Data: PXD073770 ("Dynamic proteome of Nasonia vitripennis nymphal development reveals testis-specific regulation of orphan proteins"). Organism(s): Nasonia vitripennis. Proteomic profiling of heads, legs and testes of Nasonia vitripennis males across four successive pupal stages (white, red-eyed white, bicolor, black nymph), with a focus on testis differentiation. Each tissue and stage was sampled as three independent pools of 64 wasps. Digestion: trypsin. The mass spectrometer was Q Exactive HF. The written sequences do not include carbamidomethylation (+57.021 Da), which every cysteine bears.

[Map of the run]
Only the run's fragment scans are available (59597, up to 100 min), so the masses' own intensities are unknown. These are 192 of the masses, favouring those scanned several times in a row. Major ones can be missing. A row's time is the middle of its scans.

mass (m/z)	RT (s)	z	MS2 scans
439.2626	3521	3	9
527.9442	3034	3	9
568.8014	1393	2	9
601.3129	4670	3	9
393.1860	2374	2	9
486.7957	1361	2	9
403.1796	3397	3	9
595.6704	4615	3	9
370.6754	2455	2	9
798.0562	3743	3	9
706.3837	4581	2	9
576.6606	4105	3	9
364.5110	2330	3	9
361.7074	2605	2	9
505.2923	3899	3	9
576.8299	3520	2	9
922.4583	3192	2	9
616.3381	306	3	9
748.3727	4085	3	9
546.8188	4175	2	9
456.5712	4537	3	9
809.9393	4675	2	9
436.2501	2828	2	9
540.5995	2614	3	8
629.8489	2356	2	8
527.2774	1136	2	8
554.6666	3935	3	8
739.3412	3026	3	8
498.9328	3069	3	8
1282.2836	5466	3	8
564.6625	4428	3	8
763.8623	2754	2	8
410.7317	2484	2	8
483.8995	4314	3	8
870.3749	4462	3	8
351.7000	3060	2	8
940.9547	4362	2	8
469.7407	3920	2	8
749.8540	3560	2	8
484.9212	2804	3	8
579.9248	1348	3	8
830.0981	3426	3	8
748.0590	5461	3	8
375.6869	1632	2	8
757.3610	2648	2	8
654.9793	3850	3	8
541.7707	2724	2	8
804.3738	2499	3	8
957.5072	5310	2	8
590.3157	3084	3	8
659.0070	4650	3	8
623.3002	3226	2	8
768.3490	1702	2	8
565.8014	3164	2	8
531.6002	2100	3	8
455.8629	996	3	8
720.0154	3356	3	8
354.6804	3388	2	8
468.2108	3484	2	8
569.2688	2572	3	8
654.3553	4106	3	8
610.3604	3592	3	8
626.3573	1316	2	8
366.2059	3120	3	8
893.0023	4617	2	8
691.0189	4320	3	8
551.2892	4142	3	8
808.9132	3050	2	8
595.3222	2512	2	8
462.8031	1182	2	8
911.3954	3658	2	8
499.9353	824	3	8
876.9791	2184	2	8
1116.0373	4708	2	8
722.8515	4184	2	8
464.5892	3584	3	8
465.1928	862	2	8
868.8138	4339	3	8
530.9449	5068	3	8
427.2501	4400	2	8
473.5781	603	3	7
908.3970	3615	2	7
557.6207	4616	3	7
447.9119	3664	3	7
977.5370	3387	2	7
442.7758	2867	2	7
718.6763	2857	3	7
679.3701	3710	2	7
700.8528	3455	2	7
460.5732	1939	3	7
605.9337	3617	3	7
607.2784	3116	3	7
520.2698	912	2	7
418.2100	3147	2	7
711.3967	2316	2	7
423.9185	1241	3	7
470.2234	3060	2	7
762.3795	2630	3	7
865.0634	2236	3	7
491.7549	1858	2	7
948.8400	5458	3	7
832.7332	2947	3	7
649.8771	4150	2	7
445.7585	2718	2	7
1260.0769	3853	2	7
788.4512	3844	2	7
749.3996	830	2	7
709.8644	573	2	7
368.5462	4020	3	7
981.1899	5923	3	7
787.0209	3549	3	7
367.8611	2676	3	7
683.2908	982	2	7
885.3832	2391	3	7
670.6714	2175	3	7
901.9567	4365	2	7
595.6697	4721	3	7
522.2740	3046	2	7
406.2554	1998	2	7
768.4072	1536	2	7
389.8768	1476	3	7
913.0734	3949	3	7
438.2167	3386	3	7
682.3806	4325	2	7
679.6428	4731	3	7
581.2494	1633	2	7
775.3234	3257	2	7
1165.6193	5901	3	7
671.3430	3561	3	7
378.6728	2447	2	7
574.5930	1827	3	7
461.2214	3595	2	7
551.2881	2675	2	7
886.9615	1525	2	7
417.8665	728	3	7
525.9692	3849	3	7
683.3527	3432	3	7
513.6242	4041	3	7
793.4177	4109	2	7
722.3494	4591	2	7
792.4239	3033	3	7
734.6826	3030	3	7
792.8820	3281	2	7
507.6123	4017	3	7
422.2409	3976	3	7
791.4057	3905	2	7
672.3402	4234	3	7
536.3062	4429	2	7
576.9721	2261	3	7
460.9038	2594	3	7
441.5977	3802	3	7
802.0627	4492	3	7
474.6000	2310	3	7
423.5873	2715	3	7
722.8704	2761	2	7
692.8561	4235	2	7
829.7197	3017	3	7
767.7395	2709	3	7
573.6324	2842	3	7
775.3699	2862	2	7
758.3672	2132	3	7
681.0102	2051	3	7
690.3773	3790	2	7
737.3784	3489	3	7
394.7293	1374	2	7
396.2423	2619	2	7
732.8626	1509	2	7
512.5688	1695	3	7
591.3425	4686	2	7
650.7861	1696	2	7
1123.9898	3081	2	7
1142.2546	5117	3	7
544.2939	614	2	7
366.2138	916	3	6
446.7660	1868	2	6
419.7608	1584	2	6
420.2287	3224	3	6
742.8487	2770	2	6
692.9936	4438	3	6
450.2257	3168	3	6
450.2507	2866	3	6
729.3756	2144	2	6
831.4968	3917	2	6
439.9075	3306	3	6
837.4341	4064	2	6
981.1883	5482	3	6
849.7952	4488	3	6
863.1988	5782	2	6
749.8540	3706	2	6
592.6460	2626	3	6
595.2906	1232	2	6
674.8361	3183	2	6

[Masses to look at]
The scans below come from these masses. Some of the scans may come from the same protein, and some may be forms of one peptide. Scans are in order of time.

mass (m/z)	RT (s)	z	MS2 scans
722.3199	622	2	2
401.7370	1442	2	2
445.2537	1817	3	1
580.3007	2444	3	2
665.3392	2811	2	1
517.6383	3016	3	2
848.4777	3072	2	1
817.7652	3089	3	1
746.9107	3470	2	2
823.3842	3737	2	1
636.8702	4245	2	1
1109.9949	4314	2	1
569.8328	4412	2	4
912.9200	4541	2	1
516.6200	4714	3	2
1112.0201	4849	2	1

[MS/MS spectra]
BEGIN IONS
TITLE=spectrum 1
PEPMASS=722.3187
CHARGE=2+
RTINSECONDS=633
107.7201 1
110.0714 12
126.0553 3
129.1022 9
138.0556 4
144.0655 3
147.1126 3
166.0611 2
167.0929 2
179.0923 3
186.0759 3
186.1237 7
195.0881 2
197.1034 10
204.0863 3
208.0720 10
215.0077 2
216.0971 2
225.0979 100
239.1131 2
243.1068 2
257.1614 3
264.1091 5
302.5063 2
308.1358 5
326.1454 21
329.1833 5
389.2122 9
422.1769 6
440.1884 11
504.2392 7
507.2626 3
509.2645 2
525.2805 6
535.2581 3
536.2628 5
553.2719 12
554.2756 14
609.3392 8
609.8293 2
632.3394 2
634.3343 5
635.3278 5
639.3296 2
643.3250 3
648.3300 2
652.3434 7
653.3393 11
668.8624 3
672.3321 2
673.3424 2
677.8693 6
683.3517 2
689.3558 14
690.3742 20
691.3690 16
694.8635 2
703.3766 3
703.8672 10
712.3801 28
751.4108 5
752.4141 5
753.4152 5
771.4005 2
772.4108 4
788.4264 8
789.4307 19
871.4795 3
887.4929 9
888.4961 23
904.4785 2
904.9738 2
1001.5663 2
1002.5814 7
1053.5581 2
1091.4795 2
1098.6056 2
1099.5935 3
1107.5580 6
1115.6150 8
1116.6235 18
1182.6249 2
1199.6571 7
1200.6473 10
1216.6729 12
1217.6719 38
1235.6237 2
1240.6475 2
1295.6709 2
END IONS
Peaks accounted for: y9 (1091.48) | b2 +HS (225.10) | b4 +QS (440.19) | b4-H2O (422.18) | a2 (197.10) | imm H (110.07)
Putative peptide: HSQSQSVPECER
Confidence in the match: 85%

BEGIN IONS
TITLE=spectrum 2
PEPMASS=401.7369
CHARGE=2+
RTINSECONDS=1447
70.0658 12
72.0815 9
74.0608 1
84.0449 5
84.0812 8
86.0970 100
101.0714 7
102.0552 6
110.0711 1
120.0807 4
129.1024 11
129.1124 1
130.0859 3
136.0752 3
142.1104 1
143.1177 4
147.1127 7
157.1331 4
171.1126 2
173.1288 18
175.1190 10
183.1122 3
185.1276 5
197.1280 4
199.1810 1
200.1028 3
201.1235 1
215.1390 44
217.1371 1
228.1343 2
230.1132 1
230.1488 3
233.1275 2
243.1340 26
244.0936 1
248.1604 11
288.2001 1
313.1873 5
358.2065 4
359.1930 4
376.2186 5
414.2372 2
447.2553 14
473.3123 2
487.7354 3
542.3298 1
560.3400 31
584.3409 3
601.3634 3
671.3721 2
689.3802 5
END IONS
Peaks accounted for: y1 +K (147.11) | y2 +T (248.16) | y3 +Q (376.22) | y4 +A (447.26) | y5 +L (560.34) | y6 +E (689.38) | b2 +LE (243.13) | y1-H2O (129.10) | y1-NH3 (130.09) | y2-H2O (230.15) | y3-H2O (358.21) | y3-NH3 (359.19) | y5-H2O (542.33) | y6-H2O (671.37) | a2 (215.14) | int. LA-CO (157.13) | int. LA (185.13) | int. AQ (200.10) | int. QT (230.11) | int. LAQ (313.19) | int. LAQT (414.24) | imm T (74.06) | imm E-H2O (84.04) | imm K-NH3 (84.08) | imm L/I (86.10) | imm Q (101.07) | imm E (102.06)
Putative peptide: LELAQTK
Confidence in the match: 98%

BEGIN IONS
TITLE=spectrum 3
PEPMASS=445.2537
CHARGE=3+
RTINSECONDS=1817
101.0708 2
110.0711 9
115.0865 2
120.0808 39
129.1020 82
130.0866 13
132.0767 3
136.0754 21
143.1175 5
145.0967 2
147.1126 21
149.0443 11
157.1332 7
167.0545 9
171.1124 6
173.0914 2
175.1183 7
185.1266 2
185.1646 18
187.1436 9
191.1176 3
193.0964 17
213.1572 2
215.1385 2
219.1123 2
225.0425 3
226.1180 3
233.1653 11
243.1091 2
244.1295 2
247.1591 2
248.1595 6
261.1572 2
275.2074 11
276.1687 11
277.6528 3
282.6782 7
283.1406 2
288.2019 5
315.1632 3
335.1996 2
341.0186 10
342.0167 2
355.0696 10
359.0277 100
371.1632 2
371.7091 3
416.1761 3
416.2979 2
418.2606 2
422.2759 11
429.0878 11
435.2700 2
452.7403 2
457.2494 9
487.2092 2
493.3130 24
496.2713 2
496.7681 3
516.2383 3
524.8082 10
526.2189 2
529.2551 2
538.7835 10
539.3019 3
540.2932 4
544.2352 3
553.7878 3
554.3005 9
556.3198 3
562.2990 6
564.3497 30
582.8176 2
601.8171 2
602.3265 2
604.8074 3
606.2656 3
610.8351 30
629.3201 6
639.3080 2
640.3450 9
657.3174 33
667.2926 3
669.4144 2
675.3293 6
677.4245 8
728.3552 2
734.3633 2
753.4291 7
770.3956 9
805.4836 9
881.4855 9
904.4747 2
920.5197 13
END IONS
Peaks accounted for: y1 +K (147.11) | y2 +K (275.21) | y3 +F (422.28) | y4 +A (493.31) | y4++ (247.16) | y5 +A (564.35) | y5++ (282.68) | y6 +L (677.42) | y8 +GA (805.48) | y9 +D (920.52) | y10++ +K (524.81) | y12++ +GD (610.84) | b2 +IG (171.11) | b5 +DKD (529.26) | b7 +GA (657.32) | b8 +L (770.40) | y1-H2O (129.10) | y1-NH3 (130.09) | y12-NH3++ (602.33) | b7-H2O (639.31) | a2 (143.12) | a7 (629.32) | int. GDKD (416.18) | imm F (120.08)
Putative peptide: IGDKDGALAAFKK
Confidence in the match: 99%

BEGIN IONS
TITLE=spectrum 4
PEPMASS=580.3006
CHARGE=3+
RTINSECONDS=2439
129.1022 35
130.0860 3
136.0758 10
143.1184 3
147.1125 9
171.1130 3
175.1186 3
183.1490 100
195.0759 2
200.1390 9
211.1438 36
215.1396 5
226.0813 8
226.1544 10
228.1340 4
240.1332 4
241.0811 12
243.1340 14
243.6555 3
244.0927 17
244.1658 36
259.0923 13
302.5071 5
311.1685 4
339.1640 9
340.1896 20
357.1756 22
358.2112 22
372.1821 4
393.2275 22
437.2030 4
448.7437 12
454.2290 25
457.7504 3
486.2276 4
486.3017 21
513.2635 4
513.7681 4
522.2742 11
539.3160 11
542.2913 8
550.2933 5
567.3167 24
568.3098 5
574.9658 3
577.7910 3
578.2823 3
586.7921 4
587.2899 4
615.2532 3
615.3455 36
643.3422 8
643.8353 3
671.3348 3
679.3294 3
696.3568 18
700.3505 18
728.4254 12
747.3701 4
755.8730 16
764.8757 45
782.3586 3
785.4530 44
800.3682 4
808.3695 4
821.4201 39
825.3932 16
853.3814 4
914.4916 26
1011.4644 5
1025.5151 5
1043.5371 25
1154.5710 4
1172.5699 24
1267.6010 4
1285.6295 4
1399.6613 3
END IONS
Peaks accounted for: y1 +K (147.11) | y2 +P (244.17) | y3 +N (358.21) | y4 +K (486.30) | y4++ (243.66) | y5 +E (615.35) | y6 +L (728.43) | y7 +G (785.45) | y7++ (393.23) | y8 +E (914.49) | y8++ (457.75) | y9 +E (1043.54) | y9++ (522.27) | y10 +E (1172.57) | y10++ (586.79) | y11++ +L (643.34) | y12++ +N (700.35) | y13++ +E (764.88) | y14++ +L (821.42) | b2 +PL (211.14) | b3 +E (340.19) | b4 +N (454.23) | b5 +L (567.32) | b6 +E (696.36) | b7 +E (825.39) | b9 +EG (1011.46) | y1-H2O (129.10) | y1-NH3 (130.09) | y2-H2O (226.15) | y8-H2O++ (448.74) | y9-H2O (1025.52) | y9-H2O++ (513.26) | y10-H2O (1154.57) | y10-H2O++ (577.79) | y10-NH3++ (578.28) | y13-H2O++ (755.87) | b4-NH3 (437.20) | b5-NH3 (550.29) | b6-NH3 (679.33) | b7-NH3 (808.37) | a2 (183.15) | a5 (539.32) | int. GL-CO (143.12) | int. GL (171.11) | int. NL-CO (200.14) | int. LE-CO (215.14) | int. EN-H2O (226.08) | int. NL (228.13) | int. EE-H2O (241.08) | int. LE (243.13) | int. EN (244.09) | int. EE (259.09) | int. LEN-H2O (339.16) | int. LEN (357.18) | y9-H2O++ M+1 (513.77) | y10++ M+1 (587.29)
Putative peptide: PLENLEEEGLEKNPK
Confidence in the match: 99%

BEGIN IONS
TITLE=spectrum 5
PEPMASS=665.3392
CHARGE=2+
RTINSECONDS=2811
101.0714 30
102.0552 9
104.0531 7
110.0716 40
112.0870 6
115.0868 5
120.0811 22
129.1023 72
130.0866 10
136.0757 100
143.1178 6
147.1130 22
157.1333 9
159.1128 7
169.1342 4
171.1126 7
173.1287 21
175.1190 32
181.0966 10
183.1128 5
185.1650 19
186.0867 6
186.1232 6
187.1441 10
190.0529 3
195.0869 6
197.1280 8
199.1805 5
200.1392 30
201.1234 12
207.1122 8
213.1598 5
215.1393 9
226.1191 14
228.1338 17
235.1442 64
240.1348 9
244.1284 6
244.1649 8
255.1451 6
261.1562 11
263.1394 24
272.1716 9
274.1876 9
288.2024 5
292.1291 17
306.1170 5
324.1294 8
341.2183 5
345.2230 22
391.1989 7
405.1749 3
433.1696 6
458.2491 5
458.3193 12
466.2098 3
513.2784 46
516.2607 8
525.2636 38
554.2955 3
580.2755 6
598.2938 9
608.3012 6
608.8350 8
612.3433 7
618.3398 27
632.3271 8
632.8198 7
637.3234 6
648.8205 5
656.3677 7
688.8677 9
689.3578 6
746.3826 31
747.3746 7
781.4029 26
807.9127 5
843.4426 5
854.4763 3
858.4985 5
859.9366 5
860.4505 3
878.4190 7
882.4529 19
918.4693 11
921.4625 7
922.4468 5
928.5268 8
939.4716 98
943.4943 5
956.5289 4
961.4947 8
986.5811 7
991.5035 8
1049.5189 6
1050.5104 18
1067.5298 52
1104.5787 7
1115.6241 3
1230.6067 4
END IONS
Peaks accounted for: y1 +R (175.12) | y2 +V (274.19) | y3 +A (345.22) | y5 +CI (618.34) | y6 +Y (781.40) | y7 +T (882.45) | y8 +G (939.47) | y9 +Q (1067.53) | b2 +VY (263.14) | b3 +Q (391.20) | y8-H2O (921.46) | y8-NH3 (922.45) | y9-H2O (1049.52) | y9-NH3 (1050.51) | y9-H2O++ (525.26) | a2 (235.14) | imm Q (101.07) | imm R-NH3 (112.09) | imm Y (136.08)
Putative peptide: VYQGTYCIAVR
Confidence in the match: 90%

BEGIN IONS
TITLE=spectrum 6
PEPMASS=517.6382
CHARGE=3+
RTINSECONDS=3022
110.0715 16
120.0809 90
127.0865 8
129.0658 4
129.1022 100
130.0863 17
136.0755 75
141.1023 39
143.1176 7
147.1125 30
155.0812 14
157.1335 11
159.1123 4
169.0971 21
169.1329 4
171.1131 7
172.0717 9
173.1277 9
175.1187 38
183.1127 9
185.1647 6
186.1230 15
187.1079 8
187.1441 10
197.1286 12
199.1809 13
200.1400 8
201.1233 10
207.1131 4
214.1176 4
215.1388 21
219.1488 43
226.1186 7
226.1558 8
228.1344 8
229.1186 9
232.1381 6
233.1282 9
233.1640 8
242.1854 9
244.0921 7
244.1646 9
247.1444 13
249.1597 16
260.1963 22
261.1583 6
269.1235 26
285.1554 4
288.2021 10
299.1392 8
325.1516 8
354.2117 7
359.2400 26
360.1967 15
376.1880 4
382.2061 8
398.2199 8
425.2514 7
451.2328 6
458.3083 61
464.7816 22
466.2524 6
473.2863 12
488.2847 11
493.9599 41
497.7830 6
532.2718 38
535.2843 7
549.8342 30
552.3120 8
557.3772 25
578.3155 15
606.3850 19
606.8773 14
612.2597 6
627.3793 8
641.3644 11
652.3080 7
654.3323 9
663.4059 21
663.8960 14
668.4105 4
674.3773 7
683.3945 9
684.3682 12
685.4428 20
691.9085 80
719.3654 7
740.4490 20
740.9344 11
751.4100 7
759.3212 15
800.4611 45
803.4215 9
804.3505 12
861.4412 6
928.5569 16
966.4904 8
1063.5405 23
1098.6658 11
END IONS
Peaks accounted for: y1 +R (175.12) | y2 +L (288.20) | y3 +A (359.24) | y4 +V (458.31) | y5 +V (557.38) | y7 +DQ (800.46) | y8 +K (928.56) | y8++ (464.78) | y10 +GL (1098.67) | y10++ (549.83) | y13++ +GNL (691.91) | y14+++ +P (493.96) | b2 +AP (169.10) | b3 +G (226.12) | y6-NH3 (668.41) | y13-NH3++ (683.39) | a2 (141.10) | int. PGN (269.12) | int. GNL (285.16) | int. PGNL (382.21) | int. PGNLGL (552.31)
Putative peptide: APGNLGLKDQVVALR
Confidence in the match: 99%

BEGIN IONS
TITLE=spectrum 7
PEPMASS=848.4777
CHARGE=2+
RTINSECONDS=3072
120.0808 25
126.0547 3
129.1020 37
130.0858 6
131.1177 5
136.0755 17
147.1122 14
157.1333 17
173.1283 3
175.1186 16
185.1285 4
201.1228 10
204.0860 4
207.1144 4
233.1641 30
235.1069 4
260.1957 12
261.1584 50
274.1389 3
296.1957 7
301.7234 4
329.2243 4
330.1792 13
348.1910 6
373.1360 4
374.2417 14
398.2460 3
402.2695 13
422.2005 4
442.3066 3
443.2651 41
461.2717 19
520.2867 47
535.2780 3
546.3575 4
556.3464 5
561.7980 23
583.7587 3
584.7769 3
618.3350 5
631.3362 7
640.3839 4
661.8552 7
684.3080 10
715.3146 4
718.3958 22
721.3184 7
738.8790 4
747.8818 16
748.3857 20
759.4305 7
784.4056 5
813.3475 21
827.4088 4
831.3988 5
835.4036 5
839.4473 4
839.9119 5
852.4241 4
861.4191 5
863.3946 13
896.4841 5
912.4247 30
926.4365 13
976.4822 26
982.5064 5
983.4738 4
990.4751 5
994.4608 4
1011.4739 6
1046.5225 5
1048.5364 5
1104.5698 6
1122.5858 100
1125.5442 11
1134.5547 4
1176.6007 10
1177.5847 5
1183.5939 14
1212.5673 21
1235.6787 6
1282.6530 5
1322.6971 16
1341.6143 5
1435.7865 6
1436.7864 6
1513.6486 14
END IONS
Peaks accounted for: y1 +K (147.11) | y2 +L (260.20) | y4 +AA (402.27) | y6 +ND (631.34) | y7 +K (759.43) | y8 +H (896.48) | y10 +PE (1122.59) | y10++ (561.80) | y11 +L (1235.68) | y11++ (618.34) | y12 +S (1322.70) | y12++ (661.86) | y13 +L (1435.79) | y13++ (718.40) | b2 +FL (261.16) | b3 +L (374.24) | b4 +S (461.27) | y1-H2O (129.10) | y1-NH3 (130.09) | y10-H2O (1104.57) | b4-H2O (443.27) | b5-H2O (556.35) | a2 (233.16) | int. AL-CO (157.13) | int. LS-CO (173.13) | int. AL (185.13) | int. LS (201.12) | int. PEHKND (721.32) | imm F (120.08) | y13 M+1 (1436.79)
Putative peptide: FLLSLPEHKNDAALK
Confidence in the match: 99%

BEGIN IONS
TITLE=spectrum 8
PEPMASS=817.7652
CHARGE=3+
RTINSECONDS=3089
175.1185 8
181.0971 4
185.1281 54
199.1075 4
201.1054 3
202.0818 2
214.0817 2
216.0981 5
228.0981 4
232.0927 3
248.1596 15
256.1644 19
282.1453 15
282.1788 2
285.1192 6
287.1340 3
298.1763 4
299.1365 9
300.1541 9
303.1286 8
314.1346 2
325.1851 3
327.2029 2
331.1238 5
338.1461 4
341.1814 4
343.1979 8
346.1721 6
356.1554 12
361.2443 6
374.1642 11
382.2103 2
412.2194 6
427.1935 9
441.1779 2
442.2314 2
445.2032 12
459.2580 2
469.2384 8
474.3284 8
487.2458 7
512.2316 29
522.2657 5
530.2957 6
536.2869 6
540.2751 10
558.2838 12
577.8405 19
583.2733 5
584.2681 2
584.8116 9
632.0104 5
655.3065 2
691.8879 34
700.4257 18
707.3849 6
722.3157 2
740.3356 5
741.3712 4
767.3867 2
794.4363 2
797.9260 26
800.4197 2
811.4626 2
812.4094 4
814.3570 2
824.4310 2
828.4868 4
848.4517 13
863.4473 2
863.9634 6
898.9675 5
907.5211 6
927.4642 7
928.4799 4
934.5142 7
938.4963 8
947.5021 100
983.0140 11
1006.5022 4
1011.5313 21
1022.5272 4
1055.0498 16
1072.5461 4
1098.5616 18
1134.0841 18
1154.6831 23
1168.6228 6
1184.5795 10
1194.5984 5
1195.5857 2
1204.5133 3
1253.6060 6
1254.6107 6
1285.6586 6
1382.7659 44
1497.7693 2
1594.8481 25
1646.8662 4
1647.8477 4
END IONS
Peaks accounted for: y2 +TK (248.16) | y3 +I (361.24) | y4 +L (474.33) | y6 +PE (700.43) | y7 +Q (828.49) | y10 +PTK (1154.68) | y10++ (577.84) | y12 +PM (1382.77) | y12++ (691.89) | y14 +PD (1594.85) | y14++ (797.93) | y15++ +T (848.45) | y16++ +T (898.97) | y17++ +P (947.50) | y18++ +A (983.01) | y19++ +G (1011.53) | y20++ +S (1055.05) | y21++ +S (1098.56) | y22++ +A (1134.08) | b2 +AI (185.13) | b3 +A (256.16) | b4 +S (343.20) | b6 +SG (487.25) | b7 +A (558.28) | b17++ (812.41) | y7-NH3 (811.46) | y17-H2O++ (938.50) | b4-H2O (325.19) | b5-H2O (412.22) | b6-H2O (469.24) | b7-H2O (540.28) | a6 (459.26) | a7 (530.30) | int. PT-H2O (181.10) | int. PT (199.11) | int. SSG-H2O (214.08) | int. SGA (216.10) | int. SSG (232.09) | int. PTT-H2O (282.15) | int. PTT (300.15) | int. ASSG (303.13) | int. TPD (314.13) | int. PTK (327.20) | int. PDPM (441.18) | int. PTTPD (512.23)
Putative peptide: AIASSGAPTTPDPMPTKQPELITK
Confidence in the match: 99%

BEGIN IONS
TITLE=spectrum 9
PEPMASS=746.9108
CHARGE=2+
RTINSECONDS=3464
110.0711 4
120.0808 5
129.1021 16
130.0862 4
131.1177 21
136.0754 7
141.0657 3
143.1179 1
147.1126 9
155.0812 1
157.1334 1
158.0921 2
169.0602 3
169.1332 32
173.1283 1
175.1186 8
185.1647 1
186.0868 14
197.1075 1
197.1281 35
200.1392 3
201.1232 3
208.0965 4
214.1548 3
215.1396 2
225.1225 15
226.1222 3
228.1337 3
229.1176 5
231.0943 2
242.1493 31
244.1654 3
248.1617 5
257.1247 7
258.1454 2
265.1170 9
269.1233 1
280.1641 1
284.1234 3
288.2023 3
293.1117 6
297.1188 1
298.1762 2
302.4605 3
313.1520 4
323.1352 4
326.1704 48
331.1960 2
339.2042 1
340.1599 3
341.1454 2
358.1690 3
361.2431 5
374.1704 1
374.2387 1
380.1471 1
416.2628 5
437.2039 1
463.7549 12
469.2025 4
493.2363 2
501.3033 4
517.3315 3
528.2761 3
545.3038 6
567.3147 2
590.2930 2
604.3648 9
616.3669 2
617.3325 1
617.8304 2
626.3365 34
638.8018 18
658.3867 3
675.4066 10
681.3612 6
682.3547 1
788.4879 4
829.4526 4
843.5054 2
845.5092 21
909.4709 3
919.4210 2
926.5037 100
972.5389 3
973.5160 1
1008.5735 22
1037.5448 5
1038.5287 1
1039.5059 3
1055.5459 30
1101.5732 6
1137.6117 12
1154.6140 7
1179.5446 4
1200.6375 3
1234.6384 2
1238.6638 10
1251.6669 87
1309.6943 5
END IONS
Peaks accounted for: y1 +R (175.12) | y2 +L (288.20) | y3 +Q (416.26) | y4 +E (545.30) | y5 +L (658.39) | y7 +GN (829.45) | y8 +P (926.50) | y8++ (463.75) | y9 +E (1055.55) | y9++ (528.28) | y10 +V (1154.61) | y11 +P (1251.67) | y11++ (626.34) | b2 +IQ (242.15) | b3 +P (339.20) | b5 +VE (567.31) | y1-NH3 (158.09) | y8-NH3 (909.47) | y9-H2O (1037.54) | y9-NH3 (1038.53) | y11-NH3 (1234.64) | y11-H2O++ (617.33) | y12-H2O++ (681.36) | b2-NH3 (225.12) | a2 (214.15) | int. PG (155.08) | int. PV-CO (169.13) | int. PV (197.13) | int. NL-CO (200.14) | int. VE-CO (201.12) | int. NL (228.13) | int. VE (229.12) | int. PGN (269.12) | int. EPG (284.12) | int. PVE (326.17)
Putative peptide: IQPVEPGNLEQLR
Confidence in the match: 99%
Further peaks fit a co-eluting peptide: ANATEYGLASGVLTK, 2+, precursor 747.89. Ions: y1 (147.11) | b2 (186.09) | y2 (248.16) | b3 (257.12) | b4 (358.17) | y3 (361.24) | y5 (517.33) | y6 (604.36) | y7 (675.41) | y8 (788.49) | y9 (845.51) | y10 (1008.57) | y11 (1137.61) | y12 (1238.66) | y13 (1309.69)

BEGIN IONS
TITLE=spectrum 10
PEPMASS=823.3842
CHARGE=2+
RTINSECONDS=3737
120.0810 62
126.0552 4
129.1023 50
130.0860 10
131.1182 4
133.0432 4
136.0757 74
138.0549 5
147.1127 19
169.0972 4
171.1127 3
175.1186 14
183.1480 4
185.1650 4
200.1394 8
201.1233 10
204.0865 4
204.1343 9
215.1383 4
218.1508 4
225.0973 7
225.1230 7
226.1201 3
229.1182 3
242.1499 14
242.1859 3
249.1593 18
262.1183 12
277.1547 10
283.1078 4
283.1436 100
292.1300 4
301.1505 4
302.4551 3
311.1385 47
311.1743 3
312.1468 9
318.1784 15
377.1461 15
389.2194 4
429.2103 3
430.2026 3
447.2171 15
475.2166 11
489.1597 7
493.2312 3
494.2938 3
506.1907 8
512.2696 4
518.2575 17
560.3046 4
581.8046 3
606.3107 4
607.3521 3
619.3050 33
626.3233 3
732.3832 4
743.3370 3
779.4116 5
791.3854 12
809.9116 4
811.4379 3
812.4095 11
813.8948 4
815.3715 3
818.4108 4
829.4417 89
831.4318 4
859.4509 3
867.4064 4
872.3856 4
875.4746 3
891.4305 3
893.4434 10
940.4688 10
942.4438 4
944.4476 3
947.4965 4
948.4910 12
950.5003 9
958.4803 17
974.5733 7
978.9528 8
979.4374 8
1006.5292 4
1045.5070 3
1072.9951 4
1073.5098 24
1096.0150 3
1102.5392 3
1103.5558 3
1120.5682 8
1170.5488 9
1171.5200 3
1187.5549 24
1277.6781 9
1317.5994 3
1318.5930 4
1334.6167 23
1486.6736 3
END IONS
Peaks accounted for: y1 +K (147.11) | y2 +G (204.13) | y3 +N (318.18) | y4 +E (447.22) | y5 +A (518.26) | y6 +T (619.31) | y7 +I (732.38) | y8 +P (829.44) | y9 +E (958.48) | y10 +D (1073.51) | y11 +N (1187.55) | y12 +F (1334.62) | b2 +FY (311.14) | y1-H2O (129.10) | y1-NH3 (130.09) | y3-NH3 (301.15) | y4-H2O (429.21) | y8-H2O (811.44) | y8-NH3 (812.41) | y9-H2O (940.47) | y12-NH3 (1317.60) | a2 (283.14) | int. IT (215.14) | int. FN (262.12) | int. FND (377.15) | int. FNDE (506.19) | int. PITAE (512.27) | imm F (120.08) | imm Y (136.08) | y12-NH3 M+1 (1318.59)
Putative peptide: FYFNDEPITAENGK as its M+1 isotope
Confidence in the match: 99%

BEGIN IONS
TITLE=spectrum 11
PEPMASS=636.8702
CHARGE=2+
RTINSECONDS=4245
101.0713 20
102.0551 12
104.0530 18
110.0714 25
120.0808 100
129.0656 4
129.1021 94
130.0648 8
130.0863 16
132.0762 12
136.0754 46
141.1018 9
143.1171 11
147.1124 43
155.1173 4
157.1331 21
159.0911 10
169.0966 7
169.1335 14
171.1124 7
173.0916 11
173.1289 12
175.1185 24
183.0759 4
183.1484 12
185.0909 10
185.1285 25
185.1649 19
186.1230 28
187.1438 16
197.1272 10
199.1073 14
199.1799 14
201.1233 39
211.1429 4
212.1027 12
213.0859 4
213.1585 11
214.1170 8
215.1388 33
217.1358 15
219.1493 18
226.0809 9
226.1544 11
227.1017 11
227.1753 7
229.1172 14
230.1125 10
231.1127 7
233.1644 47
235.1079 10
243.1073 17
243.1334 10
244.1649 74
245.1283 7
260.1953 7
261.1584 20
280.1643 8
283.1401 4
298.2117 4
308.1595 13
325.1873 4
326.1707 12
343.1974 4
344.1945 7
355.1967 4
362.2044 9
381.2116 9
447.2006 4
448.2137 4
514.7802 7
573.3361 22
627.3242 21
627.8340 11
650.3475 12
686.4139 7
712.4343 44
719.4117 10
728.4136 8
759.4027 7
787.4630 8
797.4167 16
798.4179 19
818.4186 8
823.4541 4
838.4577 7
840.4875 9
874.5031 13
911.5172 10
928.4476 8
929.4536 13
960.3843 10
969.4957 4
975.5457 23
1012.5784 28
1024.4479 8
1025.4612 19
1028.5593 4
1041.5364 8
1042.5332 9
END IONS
Peaks accounted for: y1 +R (175.12) | y6 (712.43) | y7 +Q (840.49) | y8 +A (911.52) | y9 +T (1012.58) | b2 +FI (261.16) | b3 +T (362.20) | y7-NH3 (823.45) | b3-H2O (344.19) | a2 (233.16) | imm Q (101.07) | imm F (120.08)
Putative peptide: FITAQPVDLIR
Confidence in the match: 85%
Could also be: FITAQPVDLLR (prob. 15%)
Further peaks fit a co-eluting peptide: QTLMFSATFPK, 2+, precursor 635.83. Ions: y1 (147.11) | b2 (230.11) | y2 (244.16) | b3 (343.20) | y6 (650.35) | y7 (797.42) | y9 (1041.54)

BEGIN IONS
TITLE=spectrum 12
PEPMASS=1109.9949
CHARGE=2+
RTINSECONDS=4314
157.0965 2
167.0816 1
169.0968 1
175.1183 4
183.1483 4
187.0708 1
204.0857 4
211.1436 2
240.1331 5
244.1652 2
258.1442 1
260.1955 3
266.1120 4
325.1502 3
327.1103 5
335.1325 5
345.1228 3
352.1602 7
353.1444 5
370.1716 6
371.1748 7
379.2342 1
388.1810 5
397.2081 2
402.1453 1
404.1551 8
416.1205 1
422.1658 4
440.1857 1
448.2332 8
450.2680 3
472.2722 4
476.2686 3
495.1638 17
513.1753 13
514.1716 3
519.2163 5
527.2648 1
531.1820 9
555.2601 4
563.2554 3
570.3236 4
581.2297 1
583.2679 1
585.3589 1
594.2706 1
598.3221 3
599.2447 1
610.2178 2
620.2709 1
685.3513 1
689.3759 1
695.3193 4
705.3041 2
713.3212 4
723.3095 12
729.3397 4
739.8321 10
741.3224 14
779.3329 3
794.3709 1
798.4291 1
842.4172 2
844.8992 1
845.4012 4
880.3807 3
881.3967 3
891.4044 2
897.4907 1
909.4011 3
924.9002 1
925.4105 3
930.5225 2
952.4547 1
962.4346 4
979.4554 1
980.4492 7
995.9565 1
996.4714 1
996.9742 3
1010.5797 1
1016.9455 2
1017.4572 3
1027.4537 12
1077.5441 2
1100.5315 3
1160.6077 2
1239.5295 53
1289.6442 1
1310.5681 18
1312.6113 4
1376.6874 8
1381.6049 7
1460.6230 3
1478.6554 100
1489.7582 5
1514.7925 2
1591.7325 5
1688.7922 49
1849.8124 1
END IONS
Peaks accounted for: y1 +R (175.12) | y3 +CL (448.23) | y4 +D (563.26) | y6 +SE (779.33) | y7 +T (880.38) | y8 +F (1027.45) | y10 +PD (1239.53) | y10++ (620.27) | y11 +A (1310.57) | y12 +A (1381.60) | y13 +P (1478.66) | y13++ (739.83) | y14 +L (1591.73) | y15 +P (1688.79) | y15++ (844.90) | b2 +EG (187.07) | b5 +PSC (531.18) | b7 +PL (741.32) | b10 +PAA (980.45) | b3-H2O (266.11) | b4-H2O (353.14) | b5-H2O (513.18) | b7-H2O (723.31) | b9-H2O (891.40) | b10-H2O (962.43) | a10 (952.45) | int. PA (169.10) | int. PL-CO (183.15) | int. PL (211.14) | int. PAA (240.13) | int. PSC-H2O (327.11) | int. PSC (345.12) | int. CPL (371.17) | int. PLPA (379.23) | int. GPSC (402.15) | int. PLPAA (450.27) | int. PSCPL (555.26)
Putative peptide: EGPSCPLPAAPDFTSEDCLR
Confidence in the match: 99%

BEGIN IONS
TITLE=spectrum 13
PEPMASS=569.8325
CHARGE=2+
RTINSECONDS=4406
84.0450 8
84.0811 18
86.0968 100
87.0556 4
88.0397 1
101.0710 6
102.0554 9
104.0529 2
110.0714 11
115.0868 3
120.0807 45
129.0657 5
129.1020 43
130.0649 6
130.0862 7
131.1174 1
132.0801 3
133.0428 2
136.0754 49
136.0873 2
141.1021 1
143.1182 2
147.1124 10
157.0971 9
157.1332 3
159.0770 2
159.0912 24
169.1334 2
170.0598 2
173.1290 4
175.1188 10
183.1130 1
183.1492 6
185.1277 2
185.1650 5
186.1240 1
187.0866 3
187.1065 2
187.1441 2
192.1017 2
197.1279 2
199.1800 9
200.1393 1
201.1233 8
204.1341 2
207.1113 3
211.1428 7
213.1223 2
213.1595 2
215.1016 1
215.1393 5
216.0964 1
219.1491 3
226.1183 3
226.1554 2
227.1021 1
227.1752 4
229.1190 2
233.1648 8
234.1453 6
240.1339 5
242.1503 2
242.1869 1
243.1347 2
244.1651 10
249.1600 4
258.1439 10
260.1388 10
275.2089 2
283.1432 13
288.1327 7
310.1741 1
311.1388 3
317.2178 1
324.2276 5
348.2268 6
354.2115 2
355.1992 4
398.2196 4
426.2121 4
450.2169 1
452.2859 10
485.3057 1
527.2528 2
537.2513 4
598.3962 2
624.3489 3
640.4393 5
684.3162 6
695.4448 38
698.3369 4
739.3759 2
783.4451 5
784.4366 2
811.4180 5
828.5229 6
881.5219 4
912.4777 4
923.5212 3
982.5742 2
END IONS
Peaks accounted for: y1 +K (147.11) | y2 +P (244.17) | y4 +LQ (485.31) | y5 +L (598.40) | y6 +P (695.44) | y6++ (348.23) | y7 +W (881.52) | y8 +T (982.57) | b2 +GV (157.10) | b3 +T (258.14) | y1-NH3 (130.09) | y2-H2O (226.16) | y3-H2O (354.21) | y3-NH3 (355.20) | b3-H2O (240.13) | b4-H2O (426.21) | a2 (129.10) | int. PLL (324.23) | int. PLLQ (452.29) | imm Q-NH3 (84.05) | imm K-NH3 (84.08) | imm L/I (86.10) | imm Q (101.07) | imm W (159.09)
Putative peptide: GVTWPLLQPK
Confidence in the match: 99%

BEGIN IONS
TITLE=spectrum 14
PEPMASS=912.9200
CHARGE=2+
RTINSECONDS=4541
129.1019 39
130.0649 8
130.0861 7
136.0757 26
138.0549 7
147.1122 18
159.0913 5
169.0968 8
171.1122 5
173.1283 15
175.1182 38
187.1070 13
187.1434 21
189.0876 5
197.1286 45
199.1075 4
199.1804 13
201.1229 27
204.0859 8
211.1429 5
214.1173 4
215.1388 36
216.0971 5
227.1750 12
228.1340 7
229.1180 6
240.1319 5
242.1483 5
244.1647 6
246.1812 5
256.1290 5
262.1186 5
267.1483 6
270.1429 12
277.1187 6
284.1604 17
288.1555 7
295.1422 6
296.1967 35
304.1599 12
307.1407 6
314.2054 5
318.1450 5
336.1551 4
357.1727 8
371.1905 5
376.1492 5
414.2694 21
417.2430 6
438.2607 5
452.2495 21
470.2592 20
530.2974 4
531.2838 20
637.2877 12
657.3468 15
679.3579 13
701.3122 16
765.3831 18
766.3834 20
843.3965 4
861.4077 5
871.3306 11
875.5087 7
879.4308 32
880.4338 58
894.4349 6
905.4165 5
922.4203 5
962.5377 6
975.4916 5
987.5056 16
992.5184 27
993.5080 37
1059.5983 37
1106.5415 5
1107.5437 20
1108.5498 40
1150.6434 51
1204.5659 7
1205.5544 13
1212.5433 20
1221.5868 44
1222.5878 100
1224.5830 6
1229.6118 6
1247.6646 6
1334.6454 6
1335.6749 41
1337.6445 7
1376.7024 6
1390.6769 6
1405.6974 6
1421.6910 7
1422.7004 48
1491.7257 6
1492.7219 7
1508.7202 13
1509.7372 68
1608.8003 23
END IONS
Peaks accounted for: no assignments
Putative peptide: no peptide assigned
Several fragments fit a peptide of similar m/z: ITVSSINDINSFNLER, 2+, precursor 911.47. Ions: y1 (175.12) | b2 (215.14) | y2 (304.16) | b3 (314.21) | y3 (417.24) | y7 (879.43) | y8 (992.52) | y9 (1107.54) | y10 (1221.59) | b13 (1405.70)

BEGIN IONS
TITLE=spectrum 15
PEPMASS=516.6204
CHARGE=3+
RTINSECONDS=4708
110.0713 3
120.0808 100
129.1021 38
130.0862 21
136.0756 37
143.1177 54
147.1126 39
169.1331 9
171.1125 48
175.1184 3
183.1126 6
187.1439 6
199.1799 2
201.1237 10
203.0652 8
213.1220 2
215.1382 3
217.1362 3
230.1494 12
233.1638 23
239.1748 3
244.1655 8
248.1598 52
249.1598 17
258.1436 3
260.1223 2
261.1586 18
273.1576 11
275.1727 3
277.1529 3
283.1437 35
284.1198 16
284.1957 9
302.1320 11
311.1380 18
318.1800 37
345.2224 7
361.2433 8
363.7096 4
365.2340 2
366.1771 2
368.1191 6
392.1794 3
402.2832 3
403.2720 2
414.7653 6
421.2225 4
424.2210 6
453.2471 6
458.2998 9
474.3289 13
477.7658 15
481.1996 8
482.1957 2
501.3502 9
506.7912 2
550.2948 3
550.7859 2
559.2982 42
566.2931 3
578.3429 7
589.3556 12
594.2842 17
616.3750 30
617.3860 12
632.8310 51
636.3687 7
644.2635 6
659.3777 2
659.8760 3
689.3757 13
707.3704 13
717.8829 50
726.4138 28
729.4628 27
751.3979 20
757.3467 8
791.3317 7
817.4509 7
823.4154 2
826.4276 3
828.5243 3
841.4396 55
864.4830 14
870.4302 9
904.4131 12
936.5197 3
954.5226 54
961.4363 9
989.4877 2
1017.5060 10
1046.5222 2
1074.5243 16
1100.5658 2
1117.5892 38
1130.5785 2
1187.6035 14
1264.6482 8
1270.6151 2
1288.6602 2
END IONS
Peaks accounted for: y1 +K (147.11) | y2 +T (248.16) | y3 +I (361.24) | y4 +L (474.33) | y5 +D (589.36) | y6 +H (726.41) | y6++ (363.71) | y7 +D (841.44) | y7++ (421.22) | y8 +L (954.52) | y8++ (477.77) | y9 +Y (1117.59) | y9++ (559.30) | y10 +F (1264.65) | y10++ (632.83) | y11++ +L (689.38) | y12++ +G (717.88) | b2 +IG (171.11) | b3 +L (284.20) | b9 (1074.52) | b10 +L (1187.60) | y1-H2O (129.10) | y1-NH3 (130.09) | y2-H2O (230.15) | y8-H2O (936.52) | y9-NH3 (1100.57) | y9-H2O++ (550.29) | y9-NH3++ (550.79) | a2 (143.12) | a9 (1046.52) | int. IT-CO (187.14) | int. IT (215.14) | int. LF-CO (233.16) | int. YL-CO (249.16) | int. LF (261.16) | int. YL (277.15) | int. FY-CO (283.14) | int. FY (311.14) | int. GLF (318.18) | int. LDH (366.18) | int. DHD (368.12) | int. YLD (392.18) | int. LFY (424.22) | int. LDHD (481.20) | imm H (110.07) | imm F (120.08) | imm Y (136.08)
Putative peptide: IGLFYLDHDLITK
Confidence in the match: 99%

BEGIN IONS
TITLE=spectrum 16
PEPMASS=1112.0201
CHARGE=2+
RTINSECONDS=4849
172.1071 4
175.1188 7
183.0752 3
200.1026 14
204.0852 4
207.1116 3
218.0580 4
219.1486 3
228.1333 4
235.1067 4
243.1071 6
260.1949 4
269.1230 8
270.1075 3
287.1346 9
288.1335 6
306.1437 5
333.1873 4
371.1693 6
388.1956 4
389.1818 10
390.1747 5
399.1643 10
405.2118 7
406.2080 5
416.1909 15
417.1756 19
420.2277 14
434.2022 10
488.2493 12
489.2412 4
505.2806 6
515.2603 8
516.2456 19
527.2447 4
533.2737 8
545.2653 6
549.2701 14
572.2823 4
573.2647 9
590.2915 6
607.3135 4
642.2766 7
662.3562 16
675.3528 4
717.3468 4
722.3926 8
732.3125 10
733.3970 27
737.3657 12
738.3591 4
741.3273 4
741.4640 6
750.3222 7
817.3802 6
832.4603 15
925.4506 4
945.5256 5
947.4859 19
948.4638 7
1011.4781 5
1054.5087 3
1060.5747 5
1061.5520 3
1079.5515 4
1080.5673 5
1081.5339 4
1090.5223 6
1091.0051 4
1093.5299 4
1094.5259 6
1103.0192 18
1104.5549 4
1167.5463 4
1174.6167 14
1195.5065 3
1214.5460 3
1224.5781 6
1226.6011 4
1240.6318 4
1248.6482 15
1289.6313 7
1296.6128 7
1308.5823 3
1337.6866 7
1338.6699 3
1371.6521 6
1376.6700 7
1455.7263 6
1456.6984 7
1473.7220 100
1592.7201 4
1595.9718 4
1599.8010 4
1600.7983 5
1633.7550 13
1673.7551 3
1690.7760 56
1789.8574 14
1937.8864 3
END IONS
Peaks accounted for: y2 +LK (260.19) | y3 +C (420.23) | y4 +E (549.27) | y5 +L (662.36) | y6 +A (733.40) | y7 +V (832.46) | y8 +D (947.49) | y9 +I (1060.57) | y10 +N (1174.62) | y11 +D (1289.63) | y12 +S (1376.67) | y13 +P (1473.72) | y13++ (737.37) | y14 +C (1633.76) | y14++ (817.38) | y15 +G (1690.78) | y16 +V (1789.86) | b2 +QA (200.10) | b3 +S (287.13) | b4 +F (434.20) | b5 +V (533.27) | b6 +G (590.29) | b7 +C (750.32) | y13-H2O (1455.73) | y13-NH3 (1456.70) | y15-NH3 (1673.76) | b2-NH3 (183.08) | b3-H2O (269.12) | b3-NH3 (270.11) | b4-H2O (416.19) | b4-NH3 (417.18) | b5-H2O (515.26) | b5-NH3 (516.25) | b6-H2O (572.28) | b6-NH3 (573.26) | b7-H2O (732.31) | a2 (172.11) | a4 (406.21) | p-H2O++ (1103.02) | int. SF-CO (207.11) | int. GC (218.06) | int. NI (228.13) | int. SF (235.11) | int. ASF-H2O (288.13) | int. ASF (306.14) | int. ASFV (405.21) | int. PSDNI (527.24) | int. PSDNID (642.28)
Putative peptide: QASFVGCPSDNIDVALECLK
Confidence in the match: 99%

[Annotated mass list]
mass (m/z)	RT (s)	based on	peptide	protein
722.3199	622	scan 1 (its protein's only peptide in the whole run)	HSQSQSVPECER	Collagen IV NC1 domain-containing protein (A0A7M7GDG4) (rests on one peptide)
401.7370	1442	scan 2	LELAQTK	26S proteasome non-ATPase regulatory subunit 6 (A0A7M7LK01)
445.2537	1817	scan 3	IGDKDGALAAFKK	26S proteasome non-ATPase regulatory subunit 6 (A0A7M7LK01)
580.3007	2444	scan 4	PLENLEEEGLEKNPK	26S proteasome non-ATPase regulatory subunit 6 (A0A7M7LK01)
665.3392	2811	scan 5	VYQGTYCIAVR	26S proteasome non-ATPase regulatory subunit 6 (A0A7M7LK01)
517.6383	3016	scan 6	APGNLGLKDQVVALR	Carboxylic ester hydrolase (A0A7M7Q8N1)
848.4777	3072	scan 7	FLLSLPEHKNDAALK	26S proteasome non-ATPase regulatory subunit 6 (A0A7M7LK01)
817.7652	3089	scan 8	AIASSGAPTTPDPMPTKQPELITK	Carboxylic ester hydrolase (A0A7M7Q8N1)
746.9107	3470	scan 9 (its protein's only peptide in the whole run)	IQPVEPGNLEQLR	Enoyl reductase (ER) domain-containing protein (A0A7M7IPG8) (rests on one peptide)
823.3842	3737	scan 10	FYFNDEPITAENGK as its M+1 isotope	Carboxylic ester hydrolase (A0A7M7Q8N1)
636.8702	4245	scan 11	FITAQPVDLIR	Carboxylic ester hydrolase (A0A7M7Q8N1)
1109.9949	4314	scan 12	EGPSCPLPAAPDFTSEDCLR	Carboxylic ester hydrolase (A0A7M7Q8N1)
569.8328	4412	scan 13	GVTWPLLQPK	Carboxylic ester hydrolase (A0A7M7Q8N1)
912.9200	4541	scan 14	unlabelled	-
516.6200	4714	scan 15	IGLFYLDHDLITK	26S proteasome non-ATPase regulatory subunit 6 (A0A7M7LK01)
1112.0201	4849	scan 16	QASFVGCPSDNIDVALECLK	Carboxylic ester hydrolase (A0A7M7Q8N1)

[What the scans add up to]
- Scans 2, 3, 4, 5, 7 and 15: 6 peptides of 26S proteasome non-ATPase regulatory subunit 6 (100123673, A0A7M7LK01). These scans cover residues 2-38, 114-126, 147-159 and 182-192 of its 389 residues.
- Scans 6, 8, 10, 11, 12, 13 and 16: 7 peptides of Carboxylic ester hydrolase (A0A7M7Q8N1). These scans cover residues 83-102, 172-186, 230-273, 312-322, 393-406 and 516-525 of its 565 residues.